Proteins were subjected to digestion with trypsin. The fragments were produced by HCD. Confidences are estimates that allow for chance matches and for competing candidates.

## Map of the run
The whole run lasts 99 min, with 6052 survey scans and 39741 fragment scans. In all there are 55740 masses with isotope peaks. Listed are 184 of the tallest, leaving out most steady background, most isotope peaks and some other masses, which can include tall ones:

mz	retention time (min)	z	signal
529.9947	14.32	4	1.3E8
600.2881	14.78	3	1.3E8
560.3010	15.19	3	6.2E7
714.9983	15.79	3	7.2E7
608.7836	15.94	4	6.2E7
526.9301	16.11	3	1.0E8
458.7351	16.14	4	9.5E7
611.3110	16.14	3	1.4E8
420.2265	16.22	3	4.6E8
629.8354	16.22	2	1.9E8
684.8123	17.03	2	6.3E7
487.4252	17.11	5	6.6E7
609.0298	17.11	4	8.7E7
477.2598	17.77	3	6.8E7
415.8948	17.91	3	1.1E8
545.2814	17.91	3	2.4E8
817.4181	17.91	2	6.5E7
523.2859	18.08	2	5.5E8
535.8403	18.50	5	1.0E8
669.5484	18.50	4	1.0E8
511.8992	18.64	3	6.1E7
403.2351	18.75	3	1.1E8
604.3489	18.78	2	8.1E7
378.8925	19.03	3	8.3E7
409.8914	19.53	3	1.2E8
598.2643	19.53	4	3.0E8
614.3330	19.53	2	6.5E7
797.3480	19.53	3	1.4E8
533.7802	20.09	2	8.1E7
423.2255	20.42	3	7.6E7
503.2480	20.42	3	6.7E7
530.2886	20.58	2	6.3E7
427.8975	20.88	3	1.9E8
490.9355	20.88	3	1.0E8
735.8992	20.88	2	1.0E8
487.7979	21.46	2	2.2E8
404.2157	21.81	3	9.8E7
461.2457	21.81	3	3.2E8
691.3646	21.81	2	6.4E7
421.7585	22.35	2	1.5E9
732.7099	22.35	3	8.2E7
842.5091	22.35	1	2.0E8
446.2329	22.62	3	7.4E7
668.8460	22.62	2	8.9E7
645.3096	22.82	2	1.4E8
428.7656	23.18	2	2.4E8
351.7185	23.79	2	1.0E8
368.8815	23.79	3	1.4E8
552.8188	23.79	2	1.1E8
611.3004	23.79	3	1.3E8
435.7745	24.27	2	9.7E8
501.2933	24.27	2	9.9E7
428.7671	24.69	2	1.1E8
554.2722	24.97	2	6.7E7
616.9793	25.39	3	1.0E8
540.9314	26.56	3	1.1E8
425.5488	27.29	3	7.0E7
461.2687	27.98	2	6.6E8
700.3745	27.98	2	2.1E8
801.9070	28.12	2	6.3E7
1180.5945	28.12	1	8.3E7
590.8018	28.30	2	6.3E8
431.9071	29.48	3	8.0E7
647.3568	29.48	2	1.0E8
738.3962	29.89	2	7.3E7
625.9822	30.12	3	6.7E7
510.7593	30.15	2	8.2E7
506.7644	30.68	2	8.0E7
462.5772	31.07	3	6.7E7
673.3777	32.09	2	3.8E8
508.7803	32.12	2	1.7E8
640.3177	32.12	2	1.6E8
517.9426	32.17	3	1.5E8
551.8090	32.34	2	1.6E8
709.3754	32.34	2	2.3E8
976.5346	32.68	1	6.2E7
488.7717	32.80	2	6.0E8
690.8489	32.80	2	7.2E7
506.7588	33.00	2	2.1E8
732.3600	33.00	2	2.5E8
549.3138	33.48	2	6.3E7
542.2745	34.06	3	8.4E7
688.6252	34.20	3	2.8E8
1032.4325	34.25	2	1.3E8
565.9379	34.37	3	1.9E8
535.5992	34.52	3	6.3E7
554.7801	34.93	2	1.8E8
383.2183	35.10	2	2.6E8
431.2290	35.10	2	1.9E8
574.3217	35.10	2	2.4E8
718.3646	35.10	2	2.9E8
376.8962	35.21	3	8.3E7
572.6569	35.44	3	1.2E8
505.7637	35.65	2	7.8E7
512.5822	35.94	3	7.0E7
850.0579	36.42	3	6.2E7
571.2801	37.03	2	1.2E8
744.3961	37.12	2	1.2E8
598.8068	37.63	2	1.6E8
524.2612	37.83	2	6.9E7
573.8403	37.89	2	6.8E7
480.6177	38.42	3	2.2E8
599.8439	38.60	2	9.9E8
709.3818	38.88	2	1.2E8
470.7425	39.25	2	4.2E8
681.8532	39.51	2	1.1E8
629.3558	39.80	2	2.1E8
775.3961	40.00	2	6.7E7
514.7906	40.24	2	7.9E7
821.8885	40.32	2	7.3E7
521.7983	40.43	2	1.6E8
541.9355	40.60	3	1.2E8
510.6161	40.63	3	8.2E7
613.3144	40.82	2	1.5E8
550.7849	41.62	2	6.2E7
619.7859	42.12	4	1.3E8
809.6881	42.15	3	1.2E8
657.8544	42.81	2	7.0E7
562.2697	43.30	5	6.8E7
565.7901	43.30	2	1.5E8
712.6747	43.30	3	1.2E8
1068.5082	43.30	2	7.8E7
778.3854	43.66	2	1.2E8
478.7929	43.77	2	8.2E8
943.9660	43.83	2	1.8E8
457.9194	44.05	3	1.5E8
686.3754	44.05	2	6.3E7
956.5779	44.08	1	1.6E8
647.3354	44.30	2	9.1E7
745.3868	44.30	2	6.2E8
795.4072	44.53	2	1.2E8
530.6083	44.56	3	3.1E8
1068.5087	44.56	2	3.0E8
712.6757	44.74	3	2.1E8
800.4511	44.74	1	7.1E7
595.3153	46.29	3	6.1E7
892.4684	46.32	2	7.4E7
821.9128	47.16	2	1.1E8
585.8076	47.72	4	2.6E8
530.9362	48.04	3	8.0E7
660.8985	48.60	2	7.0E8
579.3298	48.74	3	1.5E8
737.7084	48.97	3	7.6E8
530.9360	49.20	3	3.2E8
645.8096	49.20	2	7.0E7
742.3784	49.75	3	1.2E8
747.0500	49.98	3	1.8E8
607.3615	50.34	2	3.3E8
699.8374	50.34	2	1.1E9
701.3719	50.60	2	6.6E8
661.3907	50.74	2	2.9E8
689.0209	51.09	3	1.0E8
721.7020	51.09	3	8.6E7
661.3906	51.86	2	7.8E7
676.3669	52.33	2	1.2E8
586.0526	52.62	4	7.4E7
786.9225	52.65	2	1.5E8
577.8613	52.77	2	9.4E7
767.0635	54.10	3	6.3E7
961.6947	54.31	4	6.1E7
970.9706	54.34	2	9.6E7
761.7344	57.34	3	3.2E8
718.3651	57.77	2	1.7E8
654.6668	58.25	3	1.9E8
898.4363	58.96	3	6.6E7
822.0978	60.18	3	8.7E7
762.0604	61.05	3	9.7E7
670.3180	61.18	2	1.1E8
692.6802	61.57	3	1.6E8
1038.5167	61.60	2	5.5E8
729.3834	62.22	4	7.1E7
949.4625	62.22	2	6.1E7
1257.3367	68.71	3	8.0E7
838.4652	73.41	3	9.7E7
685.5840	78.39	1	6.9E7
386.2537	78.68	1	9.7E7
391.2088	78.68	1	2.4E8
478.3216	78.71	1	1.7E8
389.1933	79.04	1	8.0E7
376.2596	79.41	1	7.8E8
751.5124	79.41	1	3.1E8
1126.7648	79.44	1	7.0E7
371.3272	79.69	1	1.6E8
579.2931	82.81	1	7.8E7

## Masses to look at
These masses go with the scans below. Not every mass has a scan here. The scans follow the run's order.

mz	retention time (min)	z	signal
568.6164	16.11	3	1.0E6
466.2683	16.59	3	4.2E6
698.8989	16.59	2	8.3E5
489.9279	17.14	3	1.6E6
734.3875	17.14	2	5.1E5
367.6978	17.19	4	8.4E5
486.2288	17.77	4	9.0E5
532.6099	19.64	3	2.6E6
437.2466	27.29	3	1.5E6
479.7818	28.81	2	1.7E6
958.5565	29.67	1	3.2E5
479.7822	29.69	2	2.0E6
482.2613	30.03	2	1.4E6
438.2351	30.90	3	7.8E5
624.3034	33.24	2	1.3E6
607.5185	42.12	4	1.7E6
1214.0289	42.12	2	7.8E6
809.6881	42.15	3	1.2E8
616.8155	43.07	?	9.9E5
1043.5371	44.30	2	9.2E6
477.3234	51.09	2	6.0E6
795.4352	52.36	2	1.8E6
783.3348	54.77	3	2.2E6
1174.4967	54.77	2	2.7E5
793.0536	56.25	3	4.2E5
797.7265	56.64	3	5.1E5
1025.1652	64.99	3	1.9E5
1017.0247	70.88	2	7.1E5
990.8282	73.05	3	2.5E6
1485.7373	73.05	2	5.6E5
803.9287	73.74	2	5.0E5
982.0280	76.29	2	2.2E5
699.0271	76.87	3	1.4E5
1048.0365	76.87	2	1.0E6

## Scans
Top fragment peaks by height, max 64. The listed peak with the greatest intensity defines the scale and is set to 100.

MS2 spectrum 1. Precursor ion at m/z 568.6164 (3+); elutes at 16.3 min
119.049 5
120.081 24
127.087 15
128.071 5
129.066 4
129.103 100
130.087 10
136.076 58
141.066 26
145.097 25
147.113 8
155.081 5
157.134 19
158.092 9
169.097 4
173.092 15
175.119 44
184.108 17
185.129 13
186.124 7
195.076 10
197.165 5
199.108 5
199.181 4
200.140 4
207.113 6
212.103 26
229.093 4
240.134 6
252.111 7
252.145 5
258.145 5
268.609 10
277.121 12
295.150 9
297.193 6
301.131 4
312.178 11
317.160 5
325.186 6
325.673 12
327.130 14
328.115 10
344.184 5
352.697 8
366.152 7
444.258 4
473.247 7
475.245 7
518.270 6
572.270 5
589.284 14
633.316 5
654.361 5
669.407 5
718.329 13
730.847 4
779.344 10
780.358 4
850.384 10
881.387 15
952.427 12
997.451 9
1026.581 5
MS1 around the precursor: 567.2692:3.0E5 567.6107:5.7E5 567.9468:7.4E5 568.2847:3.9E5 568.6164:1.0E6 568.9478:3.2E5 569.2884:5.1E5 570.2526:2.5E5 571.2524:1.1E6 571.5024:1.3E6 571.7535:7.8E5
Ion assignments: 175.12 y1 | 518.27 y5 | 779.34 y7 | 850.38 y8 | 997.45 y9 | 200.14 b2 | 158.09 y1-NH3 | 120.08 imm(F)
Proposed peptide: AKLEQHFASC(pam)GQASR, probability 40%; else anything else, probability 60%

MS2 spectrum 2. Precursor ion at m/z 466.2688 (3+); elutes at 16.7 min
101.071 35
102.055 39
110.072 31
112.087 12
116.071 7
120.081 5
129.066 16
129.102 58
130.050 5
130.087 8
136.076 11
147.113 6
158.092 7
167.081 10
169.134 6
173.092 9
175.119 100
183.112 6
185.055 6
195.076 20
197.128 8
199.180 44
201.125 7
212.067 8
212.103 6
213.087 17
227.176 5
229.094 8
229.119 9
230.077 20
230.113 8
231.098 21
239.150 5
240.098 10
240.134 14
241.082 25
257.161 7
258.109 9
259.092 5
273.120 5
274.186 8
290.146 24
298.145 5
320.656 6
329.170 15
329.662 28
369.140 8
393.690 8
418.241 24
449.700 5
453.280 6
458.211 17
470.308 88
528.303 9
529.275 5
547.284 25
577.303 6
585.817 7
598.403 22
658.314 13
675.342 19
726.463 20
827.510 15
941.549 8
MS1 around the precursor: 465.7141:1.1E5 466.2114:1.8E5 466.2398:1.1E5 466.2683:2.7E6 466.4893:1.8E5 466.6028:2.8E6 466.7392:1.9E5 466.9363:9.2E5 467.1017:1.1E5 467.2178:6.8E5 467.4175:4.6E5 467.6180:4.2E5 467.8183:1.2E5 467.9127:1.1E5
Ion assignments: 175.12 y1 | 274.19 y2 | 470.31 y4 | 598.40 y5 | 726.46 y6 | 827.51 y7 | 941.55 y8 | 528.30 y9^2 | 585.82 y10^2 | 227.18 b2 | 158.09 y1-NH3 | 257.16 y2-NH3 | 453.28 y4-NH3 | 577.30 y10-NH3^2 | 199.18 a2 | 101.07 imm(Q) | 112.09 imm(R-NH3)
Proposed peptide: ILDNNTQKPVVR, probability 99%

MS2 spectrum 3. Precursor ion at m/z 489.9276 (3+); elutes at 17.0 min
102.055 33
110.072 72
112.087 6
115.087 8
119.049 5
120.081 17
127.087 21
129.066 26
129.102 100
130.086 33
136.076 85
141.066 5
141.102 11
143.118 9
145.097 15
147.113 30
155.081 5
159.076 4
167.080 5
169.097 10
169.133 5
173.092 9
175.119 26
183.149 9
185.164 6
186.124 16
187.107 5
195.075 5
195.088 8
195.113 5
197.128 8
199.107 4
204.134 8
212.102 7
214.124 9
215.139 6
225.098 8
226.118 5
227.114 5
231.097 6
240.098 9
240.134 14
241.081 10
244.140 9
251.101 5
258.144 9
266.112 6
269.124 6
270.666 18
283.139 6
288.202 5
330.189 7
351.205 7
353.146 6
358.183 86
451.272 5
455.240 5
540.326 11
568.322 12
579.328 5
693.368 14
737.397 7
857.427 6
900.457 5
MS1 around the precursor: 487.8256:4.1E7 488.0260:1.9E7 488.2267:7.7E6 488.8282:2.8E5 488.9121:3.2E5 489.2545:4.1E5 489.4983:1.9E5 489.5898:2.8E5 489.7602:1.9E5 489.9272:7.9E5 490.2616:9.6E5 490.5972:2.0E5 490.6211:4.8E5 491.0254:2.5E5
Ion assignments: 147.11 y1 | 204.13 y2 | 351.21 y3 | 737.40 y6 | 900.46 y7 | 244.14 b2 | 358.18 b3 | 455.24 b4 | 568.32 b5 | 129.10 y1-H2O | 130.09 y1-NH3 | 186.12 y2-H2O | 187.11 y2-NH3 | 227.11 b2-NH3 | 330.19 a3 | 540.33 a5 | 112.09 imm(R-NH3) | 120.08 imm(F) | 136.08 imm(Y)
Proposed peptide: SRNPIYSNK(cam)FGK, probability 65%; else anything else, probability 35%

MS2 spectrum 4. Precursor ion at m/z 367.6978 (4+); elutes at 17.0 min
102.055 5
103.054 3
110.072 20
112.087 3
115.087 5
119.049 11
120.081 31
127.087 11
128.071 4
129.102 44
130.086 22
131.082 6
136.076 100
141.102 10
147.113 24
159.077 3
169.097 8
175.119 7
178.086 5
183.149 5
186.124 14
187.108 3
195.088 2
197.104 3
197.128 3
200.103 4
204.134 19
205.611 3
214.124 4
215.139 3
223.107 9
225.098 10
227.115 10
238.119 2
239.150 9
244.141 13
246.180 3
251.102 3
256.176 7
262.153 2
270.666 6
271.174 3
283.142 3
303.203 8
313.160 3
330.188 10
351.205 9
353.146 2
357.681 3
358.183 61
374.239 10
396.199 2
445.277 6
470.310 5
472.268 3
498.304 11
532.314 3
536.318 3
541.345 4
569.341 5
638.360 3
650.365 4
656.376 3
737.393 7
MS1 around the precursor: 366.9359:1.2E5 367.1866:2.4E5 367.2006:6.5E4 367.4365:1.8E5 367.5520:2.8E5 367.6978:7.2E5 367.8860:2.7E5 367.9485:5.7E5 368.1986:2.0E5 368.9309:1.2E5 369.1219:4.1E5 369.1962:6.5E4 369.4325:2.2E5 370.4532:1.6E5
Ion assignments: 147.11 y1 | 204.13 y2 | 351.21 y3 | 536.32 y4 | 650.37 y5 | 737.39 y6 | 244.14 b2 | 358.18 b3 | 129.10 y1-H2O | 130.09 y1-NH3 | 186.12 y2-H2O | 187.11 y2-NH3 | 227.12 b2-NH3 | 357.68 b6-NH3^2 | 330.19 a3 | 223.11 int(YS-CO) | 251.10 int(YS) | 112.09 imm(R-NH3) | 120.08 imm(F) | 136.08 imm(Y)
Proposed peptide: SRNPIYSNK(cam)FGK, probability 90%

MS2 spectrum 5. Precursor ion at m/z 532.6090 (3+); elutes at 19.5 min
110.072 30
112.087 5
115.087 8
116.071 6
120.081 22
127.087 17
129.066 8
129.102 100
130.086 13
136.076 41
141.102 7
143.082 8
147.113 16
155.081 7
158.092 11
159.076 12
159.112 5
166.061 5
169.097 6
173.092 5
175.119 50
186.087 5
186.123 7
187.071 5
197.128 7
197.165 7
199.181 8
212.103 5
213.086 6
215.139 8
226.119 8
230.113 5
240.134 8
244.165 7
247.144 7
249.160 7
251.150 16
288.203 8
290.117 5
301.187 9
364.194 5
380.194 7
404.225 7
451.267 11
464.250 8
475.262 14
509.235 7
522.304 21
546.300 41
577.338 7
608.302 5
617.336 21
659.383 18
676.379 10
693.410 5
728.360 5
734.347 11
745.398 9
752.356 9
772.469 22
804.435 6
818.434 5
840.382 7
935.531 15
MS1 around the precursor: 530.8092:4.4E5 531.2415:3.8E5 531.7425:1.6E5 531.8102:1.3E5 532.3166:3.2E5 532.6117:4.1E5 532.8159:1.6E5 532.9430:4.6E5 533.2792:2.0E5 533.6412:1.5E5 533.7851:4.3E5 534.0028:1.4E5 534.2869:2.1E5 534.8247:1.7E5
Ion assignments: 175.12 y1 | 404.23 y3 | 475.26 y4 | 546.30 y5 | 617.34 y6 | 745.40 y7 | 251.15 b2 | 380.19 b3 | 509.24 b4 | 608.30 b5 | 752.36 b7 | 158.09 y1-NH3 | 364.19 y7-H2O^2 | 734.35 b7-H2O | 110.07 imm(H) | 112.09 imm(R-NH3)
Proposed peptide: LHEEVGSVQAAATQR, probability 99%

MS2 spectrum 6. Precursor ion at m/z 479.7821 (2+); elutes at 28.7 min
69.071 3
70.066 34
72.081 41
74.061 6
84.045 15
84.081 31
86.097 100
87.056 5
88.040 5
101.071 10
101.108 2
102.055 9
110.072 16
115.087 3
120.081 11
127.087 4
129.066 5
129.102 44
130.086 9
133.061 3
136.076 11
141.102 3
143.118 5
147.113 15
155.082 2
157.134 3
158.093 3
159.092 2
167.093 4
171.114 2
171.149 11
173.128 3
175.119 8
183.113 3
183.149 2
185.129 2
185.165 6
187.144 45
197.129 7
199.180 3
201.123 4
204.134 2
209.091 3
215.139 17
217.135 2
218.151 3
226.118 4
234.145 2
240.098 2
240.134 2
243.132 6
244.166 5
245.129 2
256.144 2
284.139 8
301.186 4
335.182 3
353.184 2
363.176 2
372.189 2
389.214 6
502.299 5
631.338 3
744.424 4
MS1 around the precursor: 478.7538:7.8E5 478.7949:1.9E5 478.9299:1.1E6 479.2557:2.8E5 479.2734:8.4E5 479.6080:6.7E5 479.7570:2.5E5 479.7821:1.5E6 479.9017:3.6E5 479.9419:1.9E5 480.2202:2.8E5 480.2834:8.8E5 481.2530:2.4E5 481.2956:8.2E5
Ion assignments: 147.11 y1 | 218.15 y2 | 389.21 y4 | 502.30 y5 | 631.34 y6 | 744.42 y7 | 215.14 b2 | 129.10 y1-H2O | 130.09 y1-NH3 | 201.12 y2-NH3 | 372.19 y4-NH3 | 197.13 b2-H2O | 74.06 a1 | 187.14 a2 | 84.05 imm(E-H2O) | 84.08 imm(K-NH3) | 86.10 imm(L/I) | 87.06 imm(N) | 101.11 imm(K) | 102.06 imm(E)
Proposed peptide: TLLEIGNAK, probability 99%

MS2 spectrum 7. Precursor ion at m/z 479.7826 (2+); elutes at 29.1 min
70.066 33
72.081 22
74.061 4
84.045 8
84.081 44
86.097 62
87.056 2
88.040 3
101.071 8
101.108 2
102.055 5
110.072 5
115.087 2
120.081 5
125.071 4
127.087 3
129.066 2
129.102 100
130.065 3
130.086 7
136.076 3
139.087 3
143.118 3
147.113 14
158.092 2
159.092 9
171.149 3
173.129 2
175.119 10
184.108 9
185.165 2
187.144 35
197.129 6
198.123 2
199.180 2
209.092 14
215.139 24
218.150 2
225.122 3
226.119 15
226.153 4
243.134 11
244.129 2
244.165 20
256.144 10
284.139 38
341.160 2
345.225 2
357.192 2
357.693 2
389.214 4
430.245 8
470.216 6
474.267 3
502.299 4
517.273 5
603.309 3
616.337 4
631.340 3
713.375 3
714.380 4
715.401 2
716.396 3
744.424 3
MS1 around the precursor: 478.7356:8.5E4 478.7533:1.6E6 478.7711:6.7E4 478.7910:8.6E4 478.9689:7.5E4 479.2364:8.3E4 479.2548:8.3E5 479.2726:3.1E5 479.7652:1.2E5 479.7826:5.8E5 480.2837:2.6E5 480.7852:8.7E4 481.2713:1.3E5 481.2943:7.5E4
The same precursor as scan 6 and at about the same time. Shared peaks include scan 6's b2, y1, y2, y4, y5, y6 and y7.
Ion assignments: 147.11 y1 | 218.15 y2 | 389.21 y4 | 502.30 y5 | 631.34 y6 | 744.42 y7 | 215.14 b2 | 129.10 y1-H2O | 130.09 y1-NH3 | 197.13 b2-H2O | 74.06 a1 | 187.14 a2 | 84.05 imm(E-H2O) | 84.08 imm(K-NH3) | 86.10 imm(L/I) | 87.06 imm(N) | 101.11 imm(K) | 102.06 imm(E)
Proposed peptide: TLLEIGNAK, probability 99%

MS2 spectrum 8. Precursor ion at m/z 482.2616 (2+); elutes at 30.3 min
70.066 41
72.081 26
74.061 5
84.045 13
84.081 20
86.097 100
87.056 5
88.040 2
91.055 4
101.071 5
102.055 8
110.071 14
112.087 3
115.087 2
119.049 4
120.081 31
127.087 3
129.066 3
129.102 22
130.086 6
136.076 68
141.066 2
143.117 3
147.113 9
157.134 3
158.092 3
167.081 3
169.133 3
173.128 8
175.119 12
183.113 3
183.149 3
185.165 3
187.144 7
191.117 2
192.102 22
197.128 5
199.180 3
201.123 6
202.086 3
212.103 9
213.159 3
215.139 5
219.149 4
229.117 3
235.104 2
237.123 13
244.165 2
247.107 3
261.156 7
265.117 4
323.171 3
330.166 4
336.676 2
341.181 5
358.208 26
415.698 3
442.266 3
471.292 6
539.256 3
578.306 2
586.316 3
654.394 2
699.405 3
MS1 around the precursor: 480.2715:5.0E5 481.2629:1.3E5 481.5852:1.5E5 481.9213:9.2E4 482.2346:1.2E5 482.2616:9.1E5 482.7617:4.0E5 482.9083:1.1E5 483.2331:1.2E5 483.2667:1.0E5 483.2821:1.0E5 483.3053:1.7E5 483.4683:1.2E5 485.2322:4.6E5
Ion assignments: 147.11 y1 | 261.16 y2 | 358.21 y3 | 471.29 y4 | 586.32 y5 | 699.41 y6 | 265.12 b2 | 129.10 y1-H2O | 130.09 y1-NH3 | 341.18 y3-NH3 | 247.11 b2-H2O | 237.12 a2 | 187.14 int(TI-CO) | 197.13 int(TI-H2O) | 201.12 int(ID-CO) | 212.10 int(PN) | 215.14 int(TI) | 229.12 int(ID) | 330.17 int(TID) | 70.07 imm(P) | 74.06 imm(T) | 84.08 imm(K-NH3) | 86.10 imm(L/I) | 87.06 imm(N) | 88.04 imm(D) | 136.08 imm(Y)
Proposed peptide: YTIDLPNK, probability 99%

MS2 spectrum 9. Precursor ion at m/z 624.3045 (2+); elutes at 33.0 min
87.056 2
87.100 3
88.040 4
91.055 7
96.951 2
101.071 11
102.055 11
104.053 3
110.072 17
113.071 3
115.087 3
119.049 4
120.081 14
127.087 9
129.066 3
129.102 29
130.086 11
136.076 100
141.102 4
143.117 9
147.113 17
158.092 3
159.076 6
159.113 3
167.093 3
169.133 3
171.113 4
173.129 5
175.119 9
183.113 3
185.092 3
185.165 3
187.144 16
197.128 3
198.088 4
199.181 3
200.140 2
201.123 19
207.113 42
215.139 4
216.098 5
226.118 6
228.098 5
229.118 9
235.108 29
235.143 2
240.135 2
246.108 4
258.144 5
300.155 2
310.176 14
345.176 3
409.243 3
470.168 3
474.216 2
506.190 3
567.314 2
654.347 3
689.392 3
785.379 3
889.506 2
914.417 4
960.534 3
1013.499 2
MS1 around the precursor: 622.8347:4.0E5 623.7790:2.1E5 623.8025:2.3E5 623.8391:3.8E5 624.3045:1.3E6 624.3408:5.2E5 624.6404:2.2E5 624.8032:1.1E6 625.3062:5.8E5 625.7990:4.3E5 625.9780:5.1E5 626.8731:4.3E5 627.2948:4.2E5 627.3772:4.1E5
Ion assignments: 147.11 y1 | 310.18 y2 | 409.24 y3 | 567.31 y5 | 654.35 y6 | 785.38 y7 | 914.42 y8 | 1013.50 y9 | 235.11 b2 | 129.10 y1-H2O | 130.09 y1-NH3 | 207.11 a2 | 143.12 int(AV-CO) | 159.08 int(SA) | 171.11 int(AV) | 201.12 int(VE-CO) | 228.10 int(SSA-H2O) | 229.12 int(VE) | 240.14 int(SAV-H2O) | 246.11 int(SSA) | 258.14 int(SAV) | 300.16 int(AVE) | 345.18 int(SSAV) | 102.06 imm(E) | 104.05 imm(M) | 136.08 imm(Y)
Proposed peptide: YAVEMSSAVYK, probability 99%

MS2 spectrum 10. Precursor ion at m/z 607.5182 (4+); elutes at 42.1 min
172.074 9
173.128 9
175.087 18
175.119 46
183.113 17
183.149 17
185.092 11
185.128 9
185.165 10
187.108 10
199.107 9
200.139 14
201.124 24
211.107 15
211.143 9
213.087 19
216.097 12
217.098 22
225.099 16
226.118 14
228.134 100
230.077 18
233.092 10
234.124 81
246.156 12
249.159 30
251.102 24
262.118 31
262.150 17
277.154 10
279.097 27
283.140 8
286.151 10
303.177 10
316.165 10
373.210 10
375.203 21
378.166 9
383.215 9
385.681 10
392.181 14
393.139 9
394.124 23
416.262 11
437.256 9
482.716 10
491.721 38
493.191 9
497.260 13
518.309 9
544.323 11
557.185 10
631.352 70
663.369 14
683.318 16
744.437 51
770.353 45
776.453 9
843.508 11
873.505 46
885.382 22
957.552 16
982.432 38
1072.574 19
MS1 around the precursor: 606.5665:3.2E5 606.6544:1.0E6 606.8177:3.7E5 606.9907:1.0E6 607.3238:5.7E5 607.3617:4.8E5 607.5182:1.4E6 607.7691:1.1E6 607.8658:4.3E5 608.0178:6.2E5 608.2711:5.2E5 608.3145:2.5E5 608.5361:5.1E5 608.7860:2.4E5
Ion assignments: 175.12 y1 | 246.16 y2 | 383.22 y3 | 497.26 y4 | 683.32 y6 | 770.35 y7 | 385.68 y7^2 | 885.38 y8 | 982.43 y9 | 491.72 y9^2 | 277.15 b2 | 392.18 b3 | 482.72 y9-H2O^2 | 249.16 a2 | 378.17 int(YDV) | 393.14 int(YND) | 394.12 int(DYD) | 493.19 int(DYDV) | 557.19 int(YDYD)
Proposed peptide: IYDYDVYNDLGNPDSGENHAR, probability 99%

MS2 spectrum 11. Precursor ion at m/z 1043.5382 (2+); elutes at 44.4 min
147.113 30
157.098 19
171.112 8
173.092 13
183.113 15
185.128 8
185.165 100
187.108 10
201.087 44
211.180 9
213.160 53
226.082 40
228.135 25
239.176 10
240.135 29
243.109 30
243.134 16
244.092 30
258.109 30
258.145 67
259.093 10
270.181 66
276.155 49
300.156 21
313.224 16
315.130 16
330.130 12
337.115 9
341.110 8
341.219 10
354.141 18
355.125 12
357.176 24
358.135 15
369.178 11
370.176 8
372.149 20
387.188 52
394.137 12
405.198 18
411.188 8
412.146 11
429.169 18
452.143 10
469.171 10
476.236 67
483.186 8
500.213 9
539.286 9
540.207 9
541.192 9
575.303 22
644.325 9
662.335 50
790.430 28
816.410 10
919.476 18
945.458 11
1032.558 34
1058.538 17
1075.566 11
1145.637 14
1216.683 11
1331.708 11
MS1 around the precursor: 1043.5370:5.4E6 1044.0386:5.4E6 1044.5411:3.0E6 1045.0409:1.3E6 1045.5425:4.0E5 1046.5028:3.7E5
Ion assignments: no assignments
Proposed peptide: unidentified

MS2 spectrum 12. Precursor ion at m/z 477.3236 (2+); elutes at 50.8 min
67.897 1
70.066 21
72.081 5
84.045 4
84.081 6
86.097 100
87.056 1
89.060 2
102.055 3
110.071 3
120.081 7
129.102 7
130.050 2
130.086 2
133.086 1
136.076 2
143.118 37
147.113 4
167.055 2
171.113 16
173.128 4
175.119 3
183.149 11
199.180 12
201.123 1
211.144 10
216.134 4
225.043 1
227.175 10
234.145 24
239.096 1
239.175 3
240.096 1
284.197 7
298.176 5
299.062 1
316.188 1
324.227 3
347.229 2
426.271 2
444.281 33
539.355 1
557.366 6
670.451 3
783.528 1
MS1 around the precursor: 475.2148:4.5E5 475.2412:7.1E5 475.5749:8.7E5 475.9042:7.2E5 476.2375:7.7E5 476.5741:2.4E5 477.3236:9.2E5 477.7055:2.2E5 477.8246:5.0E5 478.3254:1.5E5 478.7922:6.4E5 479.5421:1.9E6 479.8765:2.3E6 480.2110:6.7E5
Ion assignments: 147.11 y1 | 234.15 y2 | 347.23 y3 | 444.28 y4 | 557.37 y5 | 670.45 y6 | 783.53 y7 | 171.11 b2 | 284.20 b3 | 129.10 y1-H2O | 130.09 y1-NH3 | 216.13 y2-H2O | 426.27 y4-H2O | 539.36 y5-H2O | 143.12 a2 | 173.13 int(IS-CO) | 183.15 int(IP-CO) | 199.18 int(LL-CO) | 201.12 int(IS) | 211.14 int(IP) | 227.18 int(LL) | 298.18 int(PIS) | 324.23 int(LIP) | 70.07 imm(P) | 84.08 imm(K-NH3) | 86.10 imm(L/I)
Proposed peptide: GLLLIPISK, probability 99%

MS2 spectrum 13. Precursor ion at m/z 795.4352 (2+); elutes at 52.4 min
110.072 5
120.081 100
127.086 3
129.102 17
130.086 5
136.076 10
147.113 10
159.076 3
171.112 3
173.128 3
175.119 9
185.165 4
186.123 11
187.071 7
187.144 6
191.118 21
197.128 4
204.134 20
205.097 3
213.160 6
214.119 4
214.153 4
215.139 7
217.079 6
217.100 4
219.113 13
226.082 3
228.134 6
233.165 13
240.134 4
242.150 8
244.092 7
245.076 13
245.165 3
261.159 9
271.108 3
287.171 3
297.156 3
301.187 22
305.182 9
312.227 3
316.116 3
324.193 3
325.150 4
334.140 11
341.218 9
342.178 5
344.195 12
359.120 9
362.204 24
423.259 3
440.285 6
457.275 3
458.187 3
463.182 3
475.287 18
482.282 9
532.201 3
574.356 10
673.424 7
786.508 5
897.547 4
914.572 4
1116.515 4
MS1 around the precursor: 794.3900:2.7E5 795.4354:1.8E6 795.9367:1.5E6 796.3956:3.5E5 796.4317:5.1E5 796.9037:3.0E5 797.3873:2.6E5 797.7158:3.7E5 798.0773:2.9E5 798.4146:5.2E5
Ion assignments: 147.11 y1 | 204.13 y2 | 305.18 y3 | 362.20 y4 | 475.29 y5 | 574.36 y6 | 673.42 y7 | 786.51 y8 | 914.57 y9 | 219.11 b2 | 334.14 b3 | 463.18 b4 | 129.10 y1-H2O | 130.09 y1-NH3 | 186.12 y2-H2O | 287.17 y3-H2O | 344.20 y4-H2O | 457.28 y5-H2O | 897.55 y9-NH3 | 191.12 a2 | 159.08 int(GT) | 171.11 int(LG) | 185.17 int(IV-CO) | 187.07 int(AD) | 213.16 int(IV) | 214.12 int(NV) | 214.15 int(QI-CO) | 226.08 int(EN-H2O) | 228.13 int(VQ) | 242.15 int(QI) | 244.09 int(EN) | 245.08 int(DE) | 312.23 int(IVV) | 316.12 int(ADE) | 341.22 int(VQI) | 342.18 int(NVQ) | 359.12 int(DEN) | 440.29 int(VQIV) | 458.19 int(DENV) | 120.08 imm(F)
Proposed peptide: FADENVQIVVLGTGK, probability 90%

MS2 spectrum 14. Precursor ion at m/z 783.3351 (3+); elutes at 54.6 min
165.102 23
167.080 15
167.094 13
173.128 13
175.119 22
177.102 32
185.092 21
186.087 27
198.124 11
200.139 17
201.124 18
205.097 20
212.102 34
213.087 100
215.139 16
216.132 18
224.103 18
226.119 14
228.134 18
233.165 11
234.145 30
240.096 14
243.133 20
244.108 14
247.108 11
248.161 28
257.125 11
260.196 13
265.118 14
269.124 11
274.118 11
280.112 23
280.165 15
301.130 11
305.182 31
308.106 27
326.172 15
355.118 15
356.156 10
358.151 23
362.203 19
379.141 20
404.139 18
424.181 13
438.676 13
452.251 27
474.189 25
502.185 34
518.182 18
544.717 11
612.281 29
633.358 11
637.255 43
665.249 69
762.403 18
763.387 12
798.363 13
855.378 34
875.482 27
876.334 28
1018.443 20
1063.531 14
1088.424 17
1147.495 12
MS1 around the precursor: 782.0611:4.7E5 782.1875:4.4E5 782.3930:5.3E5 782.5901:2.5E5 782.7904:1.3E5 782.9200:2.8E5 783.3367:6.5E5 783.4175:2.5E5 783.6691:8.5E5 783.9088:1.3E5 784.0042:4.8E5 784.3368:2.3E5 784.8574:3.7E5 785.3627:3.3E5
Ion assignments: 234.15 y2 | 305.18 y3 | 452.25 y4 | 612.28 y5 | 798.36 y6 | 855.38 y7 | 1018.44 y8 | 1147.50 y9 | 308.11 b2 | 502.19 b4 | 665.25 b5 | 438.68 b7^2 | 1088.42 b9 | 544.72 b9^2 | 216.13 y2-H2O | 280.11 a2 | 474.19 a4 | 637.26 a5 | 326.17 int(PDI) | 355.12 int(C(cam)GH) | 358.15 int(GHY) | 379.14 int(C(cam)FA) | 404.14 int(GWC(cam)) | 424.18 int(PNPD) | 518.18 int(C(cam)GHY)
Proposed peptide: FC(cam)GHYPNPDIEYGWC(cam)FASK, probability 99%

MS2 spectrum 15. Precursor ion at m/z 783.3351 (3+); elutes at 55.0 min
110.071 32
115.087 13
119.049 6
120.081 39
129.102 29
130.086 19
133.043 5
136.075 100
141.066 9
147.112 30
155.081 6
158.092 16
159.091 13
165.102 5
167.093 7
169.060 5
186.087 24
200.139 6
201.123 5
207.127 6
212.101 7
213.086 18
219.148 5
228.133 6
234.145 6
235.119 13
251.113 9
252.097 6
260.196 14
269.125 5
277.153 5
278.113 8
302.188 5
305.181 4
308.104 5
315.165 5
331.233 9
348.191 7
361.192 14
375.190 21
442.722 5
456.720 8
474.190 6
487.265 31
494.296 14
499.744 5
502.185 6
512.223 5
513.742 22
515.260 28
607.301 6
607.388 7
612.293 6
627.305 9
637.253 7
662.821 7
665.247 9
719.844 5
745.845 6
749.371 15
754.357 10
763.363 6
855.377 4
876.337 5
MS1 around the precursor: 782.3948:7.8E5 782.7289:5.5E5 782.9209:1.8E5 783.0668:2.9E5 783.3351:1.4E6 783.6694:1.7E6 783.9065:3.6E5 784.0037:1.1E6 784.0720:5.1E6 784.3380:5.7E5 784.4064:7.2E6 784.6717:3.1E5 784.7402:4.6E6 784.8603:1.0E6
Same precursor as scan 14 and at about the same time. The peaks in common include scan 14's b2, b4, b5, y2, y3 and y7.
Ion assignments: 147.11 y1 | 234.15 y2 | 305.18 y3 | 855.38 y7 | 308.10 b2 | 502.19 b4 | 665.25 b5 | 876.34 b7 | 129.10 y1-H2O | 130.09 y1-NH3 | 474.19 a4 | 637.25 a5 | 512.22 int(HYPN) | 110.07 imm(H) | 120.08 imm(F) | 133.04 imm(C(cam)) | 136.08 imm(Y) | 159.09 imm(W)
Proposed peptide: FC(cam)GHYPNPDIEYGWC(cam)FASK, probability 99%

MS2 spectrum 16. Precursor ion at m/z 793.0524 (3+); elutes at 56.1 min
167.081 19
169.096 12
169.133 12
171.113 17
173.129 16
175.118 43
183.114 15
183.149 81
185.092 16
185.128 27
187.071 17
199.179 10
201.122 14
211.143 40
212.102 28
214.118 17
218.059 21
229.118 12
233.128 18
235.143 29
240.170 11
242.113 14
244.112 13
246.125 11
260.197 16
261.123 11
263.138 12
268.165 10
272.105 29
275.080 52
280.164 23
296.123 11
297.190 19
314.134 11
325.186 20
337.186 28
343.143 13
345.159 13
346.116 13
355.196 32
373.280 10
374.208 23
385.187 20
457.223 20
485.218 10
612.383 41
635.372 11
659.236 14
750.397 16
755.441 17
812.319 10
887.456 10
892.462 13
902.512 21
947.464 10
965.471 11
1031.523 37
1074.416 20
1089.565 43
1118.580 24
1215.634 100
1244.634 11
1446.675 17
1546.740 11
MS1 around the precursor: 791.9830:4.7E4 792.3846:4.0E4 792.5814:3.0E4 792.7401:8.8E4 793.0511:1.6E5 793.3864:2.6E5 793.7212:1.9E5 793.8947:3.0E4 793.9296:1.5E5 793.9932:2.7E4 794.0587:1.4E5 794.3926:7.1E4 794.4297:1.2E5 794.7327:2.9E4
Ion assignments: 260.20 y2 | 373.28 y3 | 635.37 y5 | 750.40 y6 | 887.46 y7 | 1031.52 y9 | 1244.63 y11 | 1446.68 y13 | 185.13 b2 | 345.16 b3
Proposed peptide: AIC(cam)GGPIYVSDNVGSHDFDLIK, probability 90%

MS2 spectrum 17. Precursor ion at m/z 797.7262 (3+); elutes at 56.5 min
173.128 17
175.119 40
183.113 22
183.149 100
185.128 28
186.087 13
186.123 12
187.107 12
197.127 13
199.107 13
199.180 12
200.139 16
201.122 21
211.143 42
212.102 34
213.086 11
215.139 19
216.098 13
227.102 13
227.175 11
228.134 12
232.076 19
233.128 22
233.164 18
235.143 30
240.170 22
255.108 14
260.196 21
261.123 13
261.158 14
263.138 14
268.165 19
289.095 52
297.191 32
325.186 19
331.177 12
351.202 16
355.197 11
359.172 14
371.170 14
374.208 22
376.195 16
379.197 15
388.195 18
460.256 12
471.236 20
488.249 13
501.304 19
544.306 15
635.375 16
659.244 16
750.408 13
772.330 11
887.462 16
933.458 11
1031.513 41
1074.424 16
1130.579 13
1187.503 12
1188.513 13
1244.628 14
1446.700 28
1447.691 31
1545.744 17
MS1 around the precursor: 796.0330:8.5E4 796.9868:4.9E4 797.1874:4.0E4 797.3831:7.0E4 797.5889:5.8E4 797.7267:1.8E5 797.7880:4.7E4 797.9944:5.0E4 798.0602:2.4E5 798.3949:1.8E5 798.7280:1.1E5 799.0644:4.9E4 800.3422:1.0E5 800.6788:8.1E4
Compared with scan 16, the neutral mass is about 14.02 Da heavier. Recurring here: that scan's b2, y2, y5, y6, y7, y9, y11 and y13. Shifted by that mass: scan 16's b3 to 359.17.
Ion assignments: 260.20 y2 | 635.38 y5 | 750.41 y6 | 887.46 y7 | 1031.51 y9 | 1130.58 y10 | 1244.63 y11 | 1446.70 y13 | 1545.74 y14 | 185.13 b2 | 359.17 b3 | 331.18 a3
Proposed peptide: AIC(pam)GGPIYVSDNVGSHDFDLIK, probability 85%; else anything else, probability 15%

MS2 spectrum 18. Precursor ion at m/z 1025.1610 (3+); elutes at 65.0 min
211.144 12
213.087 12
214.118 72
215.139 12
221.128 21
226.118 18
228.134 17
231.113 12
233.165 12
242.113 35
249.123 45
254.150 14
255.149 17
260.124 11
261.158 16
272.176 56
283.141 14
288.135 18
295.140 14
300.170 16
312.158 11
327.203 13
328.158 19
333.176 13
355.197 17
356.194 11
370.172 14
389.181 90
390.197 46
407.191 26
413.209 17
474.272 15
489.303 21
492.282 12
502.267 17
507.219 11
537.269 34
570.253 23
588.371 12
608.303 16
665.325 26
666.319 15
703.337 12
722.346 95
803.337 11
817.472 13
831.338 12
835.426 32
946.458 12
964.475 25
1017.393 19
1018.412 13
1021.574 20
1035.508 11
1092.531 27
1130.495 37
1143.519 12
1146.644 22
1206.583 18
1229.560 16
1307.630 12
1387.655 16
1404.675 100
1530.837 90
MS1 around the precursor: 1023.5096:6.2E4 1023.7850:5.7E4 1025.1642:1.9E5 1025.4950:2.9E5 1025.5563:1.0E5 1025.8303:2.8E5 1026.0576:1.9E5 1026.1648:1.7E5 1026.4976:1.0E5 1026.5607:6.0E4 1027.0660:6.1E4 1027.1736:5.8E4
Ion assignments: 333.18 y3 | 390.20 y4 | 537.27 y5 | 608.30 y6 | 665.33 y7 | 722.35 y8 | 835.43 y9 | 964.48 y10 | 1035.51 y11 | 1092.53 y12 | 1206.58 y13 | 1307.63 y14 | 1404.68 y15 | 1387.66 y29^2 | 300.17 b2 | 1130.50 b11 | 1229.56 b12 | 946.46 y10-H2O | 272.18 a2 | 211.14 int(IP) | 214.12 int(VN) | 228.13 int(NI) | 242.11 int(GPS) | 327.20 int(IVN) | 355.20 int(IGPS) | 370.17 int(PTNG) | 570.25 int(PTNGAE)
Proposed peptide: WIGPSGSDC(cam)GIVNVNIPTNGAEIGGAFGGEK, probability 99%

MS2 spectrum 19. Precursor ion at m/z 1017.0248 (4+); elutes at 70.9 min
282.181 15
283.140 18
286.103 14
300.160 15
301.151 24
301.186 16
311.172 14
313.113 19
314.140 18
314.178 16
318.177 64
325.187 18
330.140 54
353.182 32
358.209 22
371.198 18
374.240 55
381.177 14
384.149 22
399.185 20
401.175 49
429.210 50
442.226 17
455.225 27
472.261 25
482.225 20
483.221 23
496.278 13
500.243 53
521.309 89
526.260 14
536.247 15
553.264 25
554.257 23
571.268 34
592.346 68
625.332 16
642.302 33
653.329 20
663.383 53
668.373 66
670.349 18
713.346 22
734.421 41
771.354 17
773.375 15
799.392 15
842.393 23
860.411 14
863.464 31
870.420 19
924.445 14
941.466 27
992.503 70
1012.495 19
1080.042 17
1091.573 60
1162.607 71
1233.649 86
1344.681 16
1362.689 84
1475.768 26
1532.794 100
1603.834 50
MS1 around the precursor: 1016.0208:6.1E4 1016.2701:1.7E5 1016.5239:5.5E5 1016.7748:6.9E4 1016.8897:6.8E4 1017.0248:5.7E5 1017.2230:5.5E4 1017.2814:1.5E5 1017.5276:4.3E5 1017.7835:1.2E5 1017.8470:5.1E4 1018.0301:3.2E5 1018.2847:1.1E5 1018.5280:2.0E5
Ion assignments: no assignments
Proposed peptide: no confident match

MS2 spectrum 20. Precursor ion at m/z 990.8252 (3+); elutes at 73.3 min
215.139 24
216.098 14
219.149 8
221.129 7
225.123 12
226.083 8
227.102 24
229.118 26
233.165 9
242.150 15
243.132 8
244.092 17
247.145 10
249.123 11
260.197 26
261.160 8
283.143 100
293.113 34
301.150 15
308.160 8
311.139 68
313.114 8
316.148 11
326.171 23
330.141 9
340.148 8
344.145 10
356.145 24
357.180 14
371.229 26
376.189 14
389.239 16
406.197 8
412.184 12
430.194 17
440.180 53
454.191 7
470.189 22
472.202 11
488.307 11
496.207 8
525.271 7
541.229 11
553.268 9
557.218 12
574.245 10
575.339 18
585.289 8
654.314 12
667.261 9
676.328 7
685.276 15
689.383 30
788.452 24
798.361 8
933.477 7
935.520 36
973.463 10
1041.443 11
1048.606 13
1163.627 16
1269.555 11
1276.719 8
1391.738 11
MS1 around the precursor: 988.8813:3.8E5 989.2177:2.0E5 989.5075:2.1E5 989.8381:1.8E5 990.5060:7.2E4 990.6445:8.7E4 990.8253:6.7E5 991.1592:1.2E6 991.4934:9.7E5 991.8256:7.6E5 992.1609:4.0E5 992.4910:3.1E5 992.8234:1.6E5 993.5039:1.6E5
Ion assignments: 260.20 y2 | 389.24 y3 | 488.31 y4 | 575.34 y5 | 689.38 y6 | 788.45 y7 | 935.52 y8 | 1048.61 y9 | 1163.63 y10 | 1276.72 y11 | 1391.74 y12 | 311.14 b2 | 440.18 b3 | 553.27 b4 | 654.31 b5 | 371.23 y3-H2O | 283.14 a2 | 412.18 a3 | 525.27 a4 | 215.14 int(IT) | 216.10 int(SQ) | 219.15 int(FV-CO) | 225.12 int(EI-H2O) | 226.08 int(EN-H2O) | 227.10 int(PE) | 229.12 int(DL) | 233.17 int(IF-CO) | 242.15 int(QL) | 243.13 int(EI) | 244.09 int(EN) | 247.15 int(FV) | 261.16 int(IF) | 293.11 int(YE) | 301.15 int(VNS) | 316.15 int(SVE) | 330.14 int(NSQ) | 344.15 int(DLD) | 356.15 int(PEE) | 376.19 int(DIF) | 406.20 int(YEI) | 430.19 int(NSVE) | 470.19 int(PEEN) | 472.20 int(QDLD) | 557.22 int(PEENS) | 685.28 int(PEENSQ)
Proposed peptide: FYEITPEENSQLQDLDIFVNSVEIK, probability 99%

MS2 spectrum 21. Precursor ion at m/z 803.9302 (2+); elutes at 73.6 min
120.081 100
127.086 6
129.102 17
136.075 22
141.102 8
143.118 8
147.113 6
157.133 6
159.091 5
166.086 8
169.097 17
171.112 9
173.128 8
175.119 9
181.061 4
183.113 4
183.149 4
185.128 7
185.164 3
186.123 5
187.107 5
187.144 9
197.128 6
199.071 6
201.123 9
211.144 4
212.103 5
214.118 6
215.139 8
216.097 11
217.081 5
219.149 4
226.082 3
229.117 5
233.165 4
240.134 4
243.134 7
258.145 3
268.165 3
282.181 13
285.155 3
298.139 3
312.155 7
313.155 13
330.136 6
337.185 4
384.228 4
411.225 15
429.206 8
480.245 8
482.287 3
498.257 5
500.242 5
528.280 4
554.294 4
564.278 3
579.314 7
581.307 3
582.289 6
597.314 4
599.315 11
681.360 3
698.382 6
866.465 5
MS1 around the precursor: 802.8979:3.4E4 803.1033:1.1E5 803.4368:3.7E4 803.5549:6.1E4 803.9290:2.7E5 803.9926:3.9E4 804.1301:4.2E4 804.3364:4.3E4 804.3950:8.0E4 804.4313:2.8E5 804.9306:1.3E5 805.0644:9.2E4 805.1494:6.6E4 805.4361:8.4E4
Ion assignments: 166.09 y1 | 313.16 y2 | 171.11 b2 | 258.15 b3 | 500.24 b5 | 599.32 b6 | 698.38 b7 | 866.47 b9 | 240.13 b3-H2O | 581.31 b6-H2O | 582.29 b6-NH3 | 681.36 b7-NH3 | 143.12 a2 | 268.17 int(VPA) | 282.18 int(PAL) | 411.23 int(PALE) | 429.21 int(VSQN) | 498.26 int(PALES) | 120.08 imm(F)
Proposed peptide: AVSQNVVPALESVFF, probability 99%

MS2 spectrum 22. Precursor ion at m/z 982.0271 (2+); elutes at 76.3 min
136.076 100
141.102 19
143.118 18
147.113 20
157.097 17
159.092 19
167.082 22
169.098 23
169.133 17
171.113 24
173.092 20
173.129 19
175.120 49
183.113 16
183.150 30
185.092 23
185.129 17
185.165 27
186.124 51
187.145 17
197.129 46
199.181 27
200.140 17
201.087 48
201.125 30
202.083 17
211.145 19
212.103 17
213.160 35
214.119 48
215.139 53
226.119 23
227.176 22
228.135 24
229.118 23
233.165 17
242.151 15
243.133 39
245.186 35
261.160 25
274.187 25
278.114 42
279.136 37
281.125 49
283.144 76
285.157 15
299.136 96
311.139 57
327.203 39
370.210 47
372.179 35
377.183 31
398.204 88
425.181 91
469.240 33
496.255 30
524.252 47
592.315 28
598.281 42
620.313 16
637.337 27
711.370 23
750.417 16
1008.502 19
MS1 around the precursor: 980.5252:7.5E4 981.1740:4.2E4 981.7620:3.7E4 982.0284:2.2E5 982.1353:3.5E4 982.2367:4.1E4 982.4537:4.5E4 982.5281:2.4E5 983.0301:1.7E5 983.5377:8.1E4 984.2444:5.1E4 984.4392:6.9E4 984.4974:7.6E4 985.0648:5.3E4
Ion assignments: 245.19 y2 | 311.14 b2 | 425.18 b3 | 524.25 b4 | 637.34 b5 | 750.42 b6 | 1008.50 b8 | 227.18 y2-H2O | 620.31 b5-NH3 | 283.14 a2 | 496.26 a4 | 281.13 int(PSN-H2O) | 285.16 int(NVA) | 299.14 int(PSN) | 327.20 int(NVL) | 377.18 int(YNV) | 398.20 int(PSNV) | 469.24 int(PSNVA) | 598.28 int(PSNVAE) | 136.08 imm(Y)
Proposed peptide: FYNVLIEELPSNVAELL, probability 40%; else FYNVIIEELPSNVAELL, probability 40%; else anything else, probability 20%

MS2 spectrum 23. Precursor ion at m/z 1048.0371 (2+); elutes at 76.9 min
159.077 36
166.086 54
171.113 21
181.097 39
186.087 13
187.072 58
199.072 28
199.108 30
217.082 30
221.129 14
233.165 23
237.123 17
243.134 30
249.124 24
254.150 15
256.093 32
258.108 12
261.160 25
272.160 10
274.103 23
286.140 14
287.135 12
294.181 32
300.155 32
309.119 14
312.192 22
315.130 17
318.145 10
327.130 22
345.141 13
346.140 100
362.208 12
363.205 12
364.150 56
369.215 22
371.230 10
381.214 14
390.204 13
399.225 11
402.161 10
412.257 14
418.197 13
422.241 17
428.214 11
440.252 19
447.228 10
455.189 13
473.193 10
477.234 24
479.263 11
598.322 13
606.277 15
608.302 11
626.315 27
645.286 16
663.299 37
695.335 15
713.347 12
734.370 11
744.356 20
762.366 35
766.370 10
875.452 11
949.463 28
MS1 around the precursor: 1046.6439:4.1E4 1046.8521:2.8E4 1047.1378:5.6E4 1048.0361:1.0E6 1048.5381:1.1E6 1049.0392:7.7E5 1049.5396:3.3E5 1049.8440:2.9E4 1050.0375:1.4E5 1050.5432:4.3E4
Ion assignments: 166.09 y1 | 237.12 y2 | 949.46 y10 | 217.08 b2 | 364.15 b3 | 477.23 b4 | 606.28 b5 | 663.30 b6 | 762.37 b7 | 875.45 b8 | 199.07 b2-H2O | 346.14 b3-H2O | 645.29 b6-H2O | 744.36 b7-H2O | 734.37 a7 | 186.09 int(GAG) | 254.15 int(LAS-H2O) | 256.09 int(GES-H2O) | 258.11 int(AGE) | 272.16 int(LAS) | 274.10 int(GES) | 286.14 int(EGV) | 294.18 int(LPT-H2O) | 300.16 int(LEG) | 312.19 int(LPT) | 315.13 int(GAGE) | 345.14 int(AGES) | 362.21 int(TFL) | 369.22 int(ASLP) | 371.23 int(VLAS) | 390.20 int(FLE) | 399.23 int(LEGV) | 440.25 int(PTLGA) | 447.23 int(FLEG)
Proposed peptide: DTFLEGVLASLPTLGAGESAF, probability 99%

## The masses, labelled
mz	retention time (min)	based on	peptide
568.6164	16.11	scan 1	AKLEQHFASC(pam)GQASR (only a guess)
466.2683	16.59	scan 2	ILDNNTQKPVVR
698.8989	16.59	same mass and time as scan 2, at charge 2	ILDNNTQKPVVR
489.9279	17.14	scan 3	SRNPIYSNK(cam)FGK (uncertain)
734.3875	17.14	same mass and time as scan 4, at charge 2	SRNPIYSNK(cam)FGK
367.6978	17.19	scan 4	SRNPIYSNK(cam)FGK
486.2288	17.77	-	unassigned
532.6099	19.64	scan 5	LHEEVGSVQAAATQR
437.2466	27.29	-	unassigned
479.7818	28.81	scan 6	TLLEIGNAK
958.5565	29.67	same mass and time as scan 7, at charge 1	TLLEIGNAK
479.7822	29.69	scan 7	TLLEIGNAK
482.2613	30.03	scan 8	YTIDLPNK
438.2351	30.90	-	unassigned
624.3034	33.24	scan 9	YAVEMSSAVYK
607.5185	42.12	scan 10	IYDYDVYNDLGNPDSGENHAR
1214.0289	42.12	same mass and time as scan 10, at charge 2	IYDYDVYNDLGNPDSGENHAR
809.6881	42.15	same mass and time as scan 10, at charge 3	IYDYDVYNDLGNPDSGENHAR
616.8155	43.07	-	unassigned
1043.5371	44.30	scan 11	unassigned
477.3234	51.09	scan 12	GLLLIPISK
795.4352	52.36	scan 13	FADENVQIVVLGTGK
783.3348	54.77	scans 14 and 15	FC(cam)GHYPNPDIEYGWC(cam)FASK
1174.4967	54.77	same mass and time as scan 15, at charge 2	FC(cam)GHYPNPDIEYGWC(cam)FASK
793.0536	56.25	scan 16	AIC(cam)GGPIYVSDNVGSHDFDLIK
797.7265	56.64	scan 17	AIC(pam)GGPIYVSDNVGSHDFDLIK
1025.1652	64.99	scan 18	WIGPSGSDC(cam)GIVNVNIPTNGAEIGGAFGGEK
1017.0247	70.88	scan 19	unassigned
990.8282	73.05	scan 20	FYEITPEENSQLQDLDIFVNSVEIK
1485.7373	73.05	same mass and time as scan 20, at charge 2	FYEITPEENSQLQDLDIFVNSVEIK
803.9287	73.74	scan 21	AVSQNVVPALESVFF
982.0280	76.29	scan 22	FYNVLIEELPSNVAELL (only a guess)
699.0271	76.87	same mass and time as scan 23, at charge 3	DTFLEGVLASLPTLGAGESAF
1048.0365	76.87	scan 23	DTFLEGVLASLPTLGAGESAF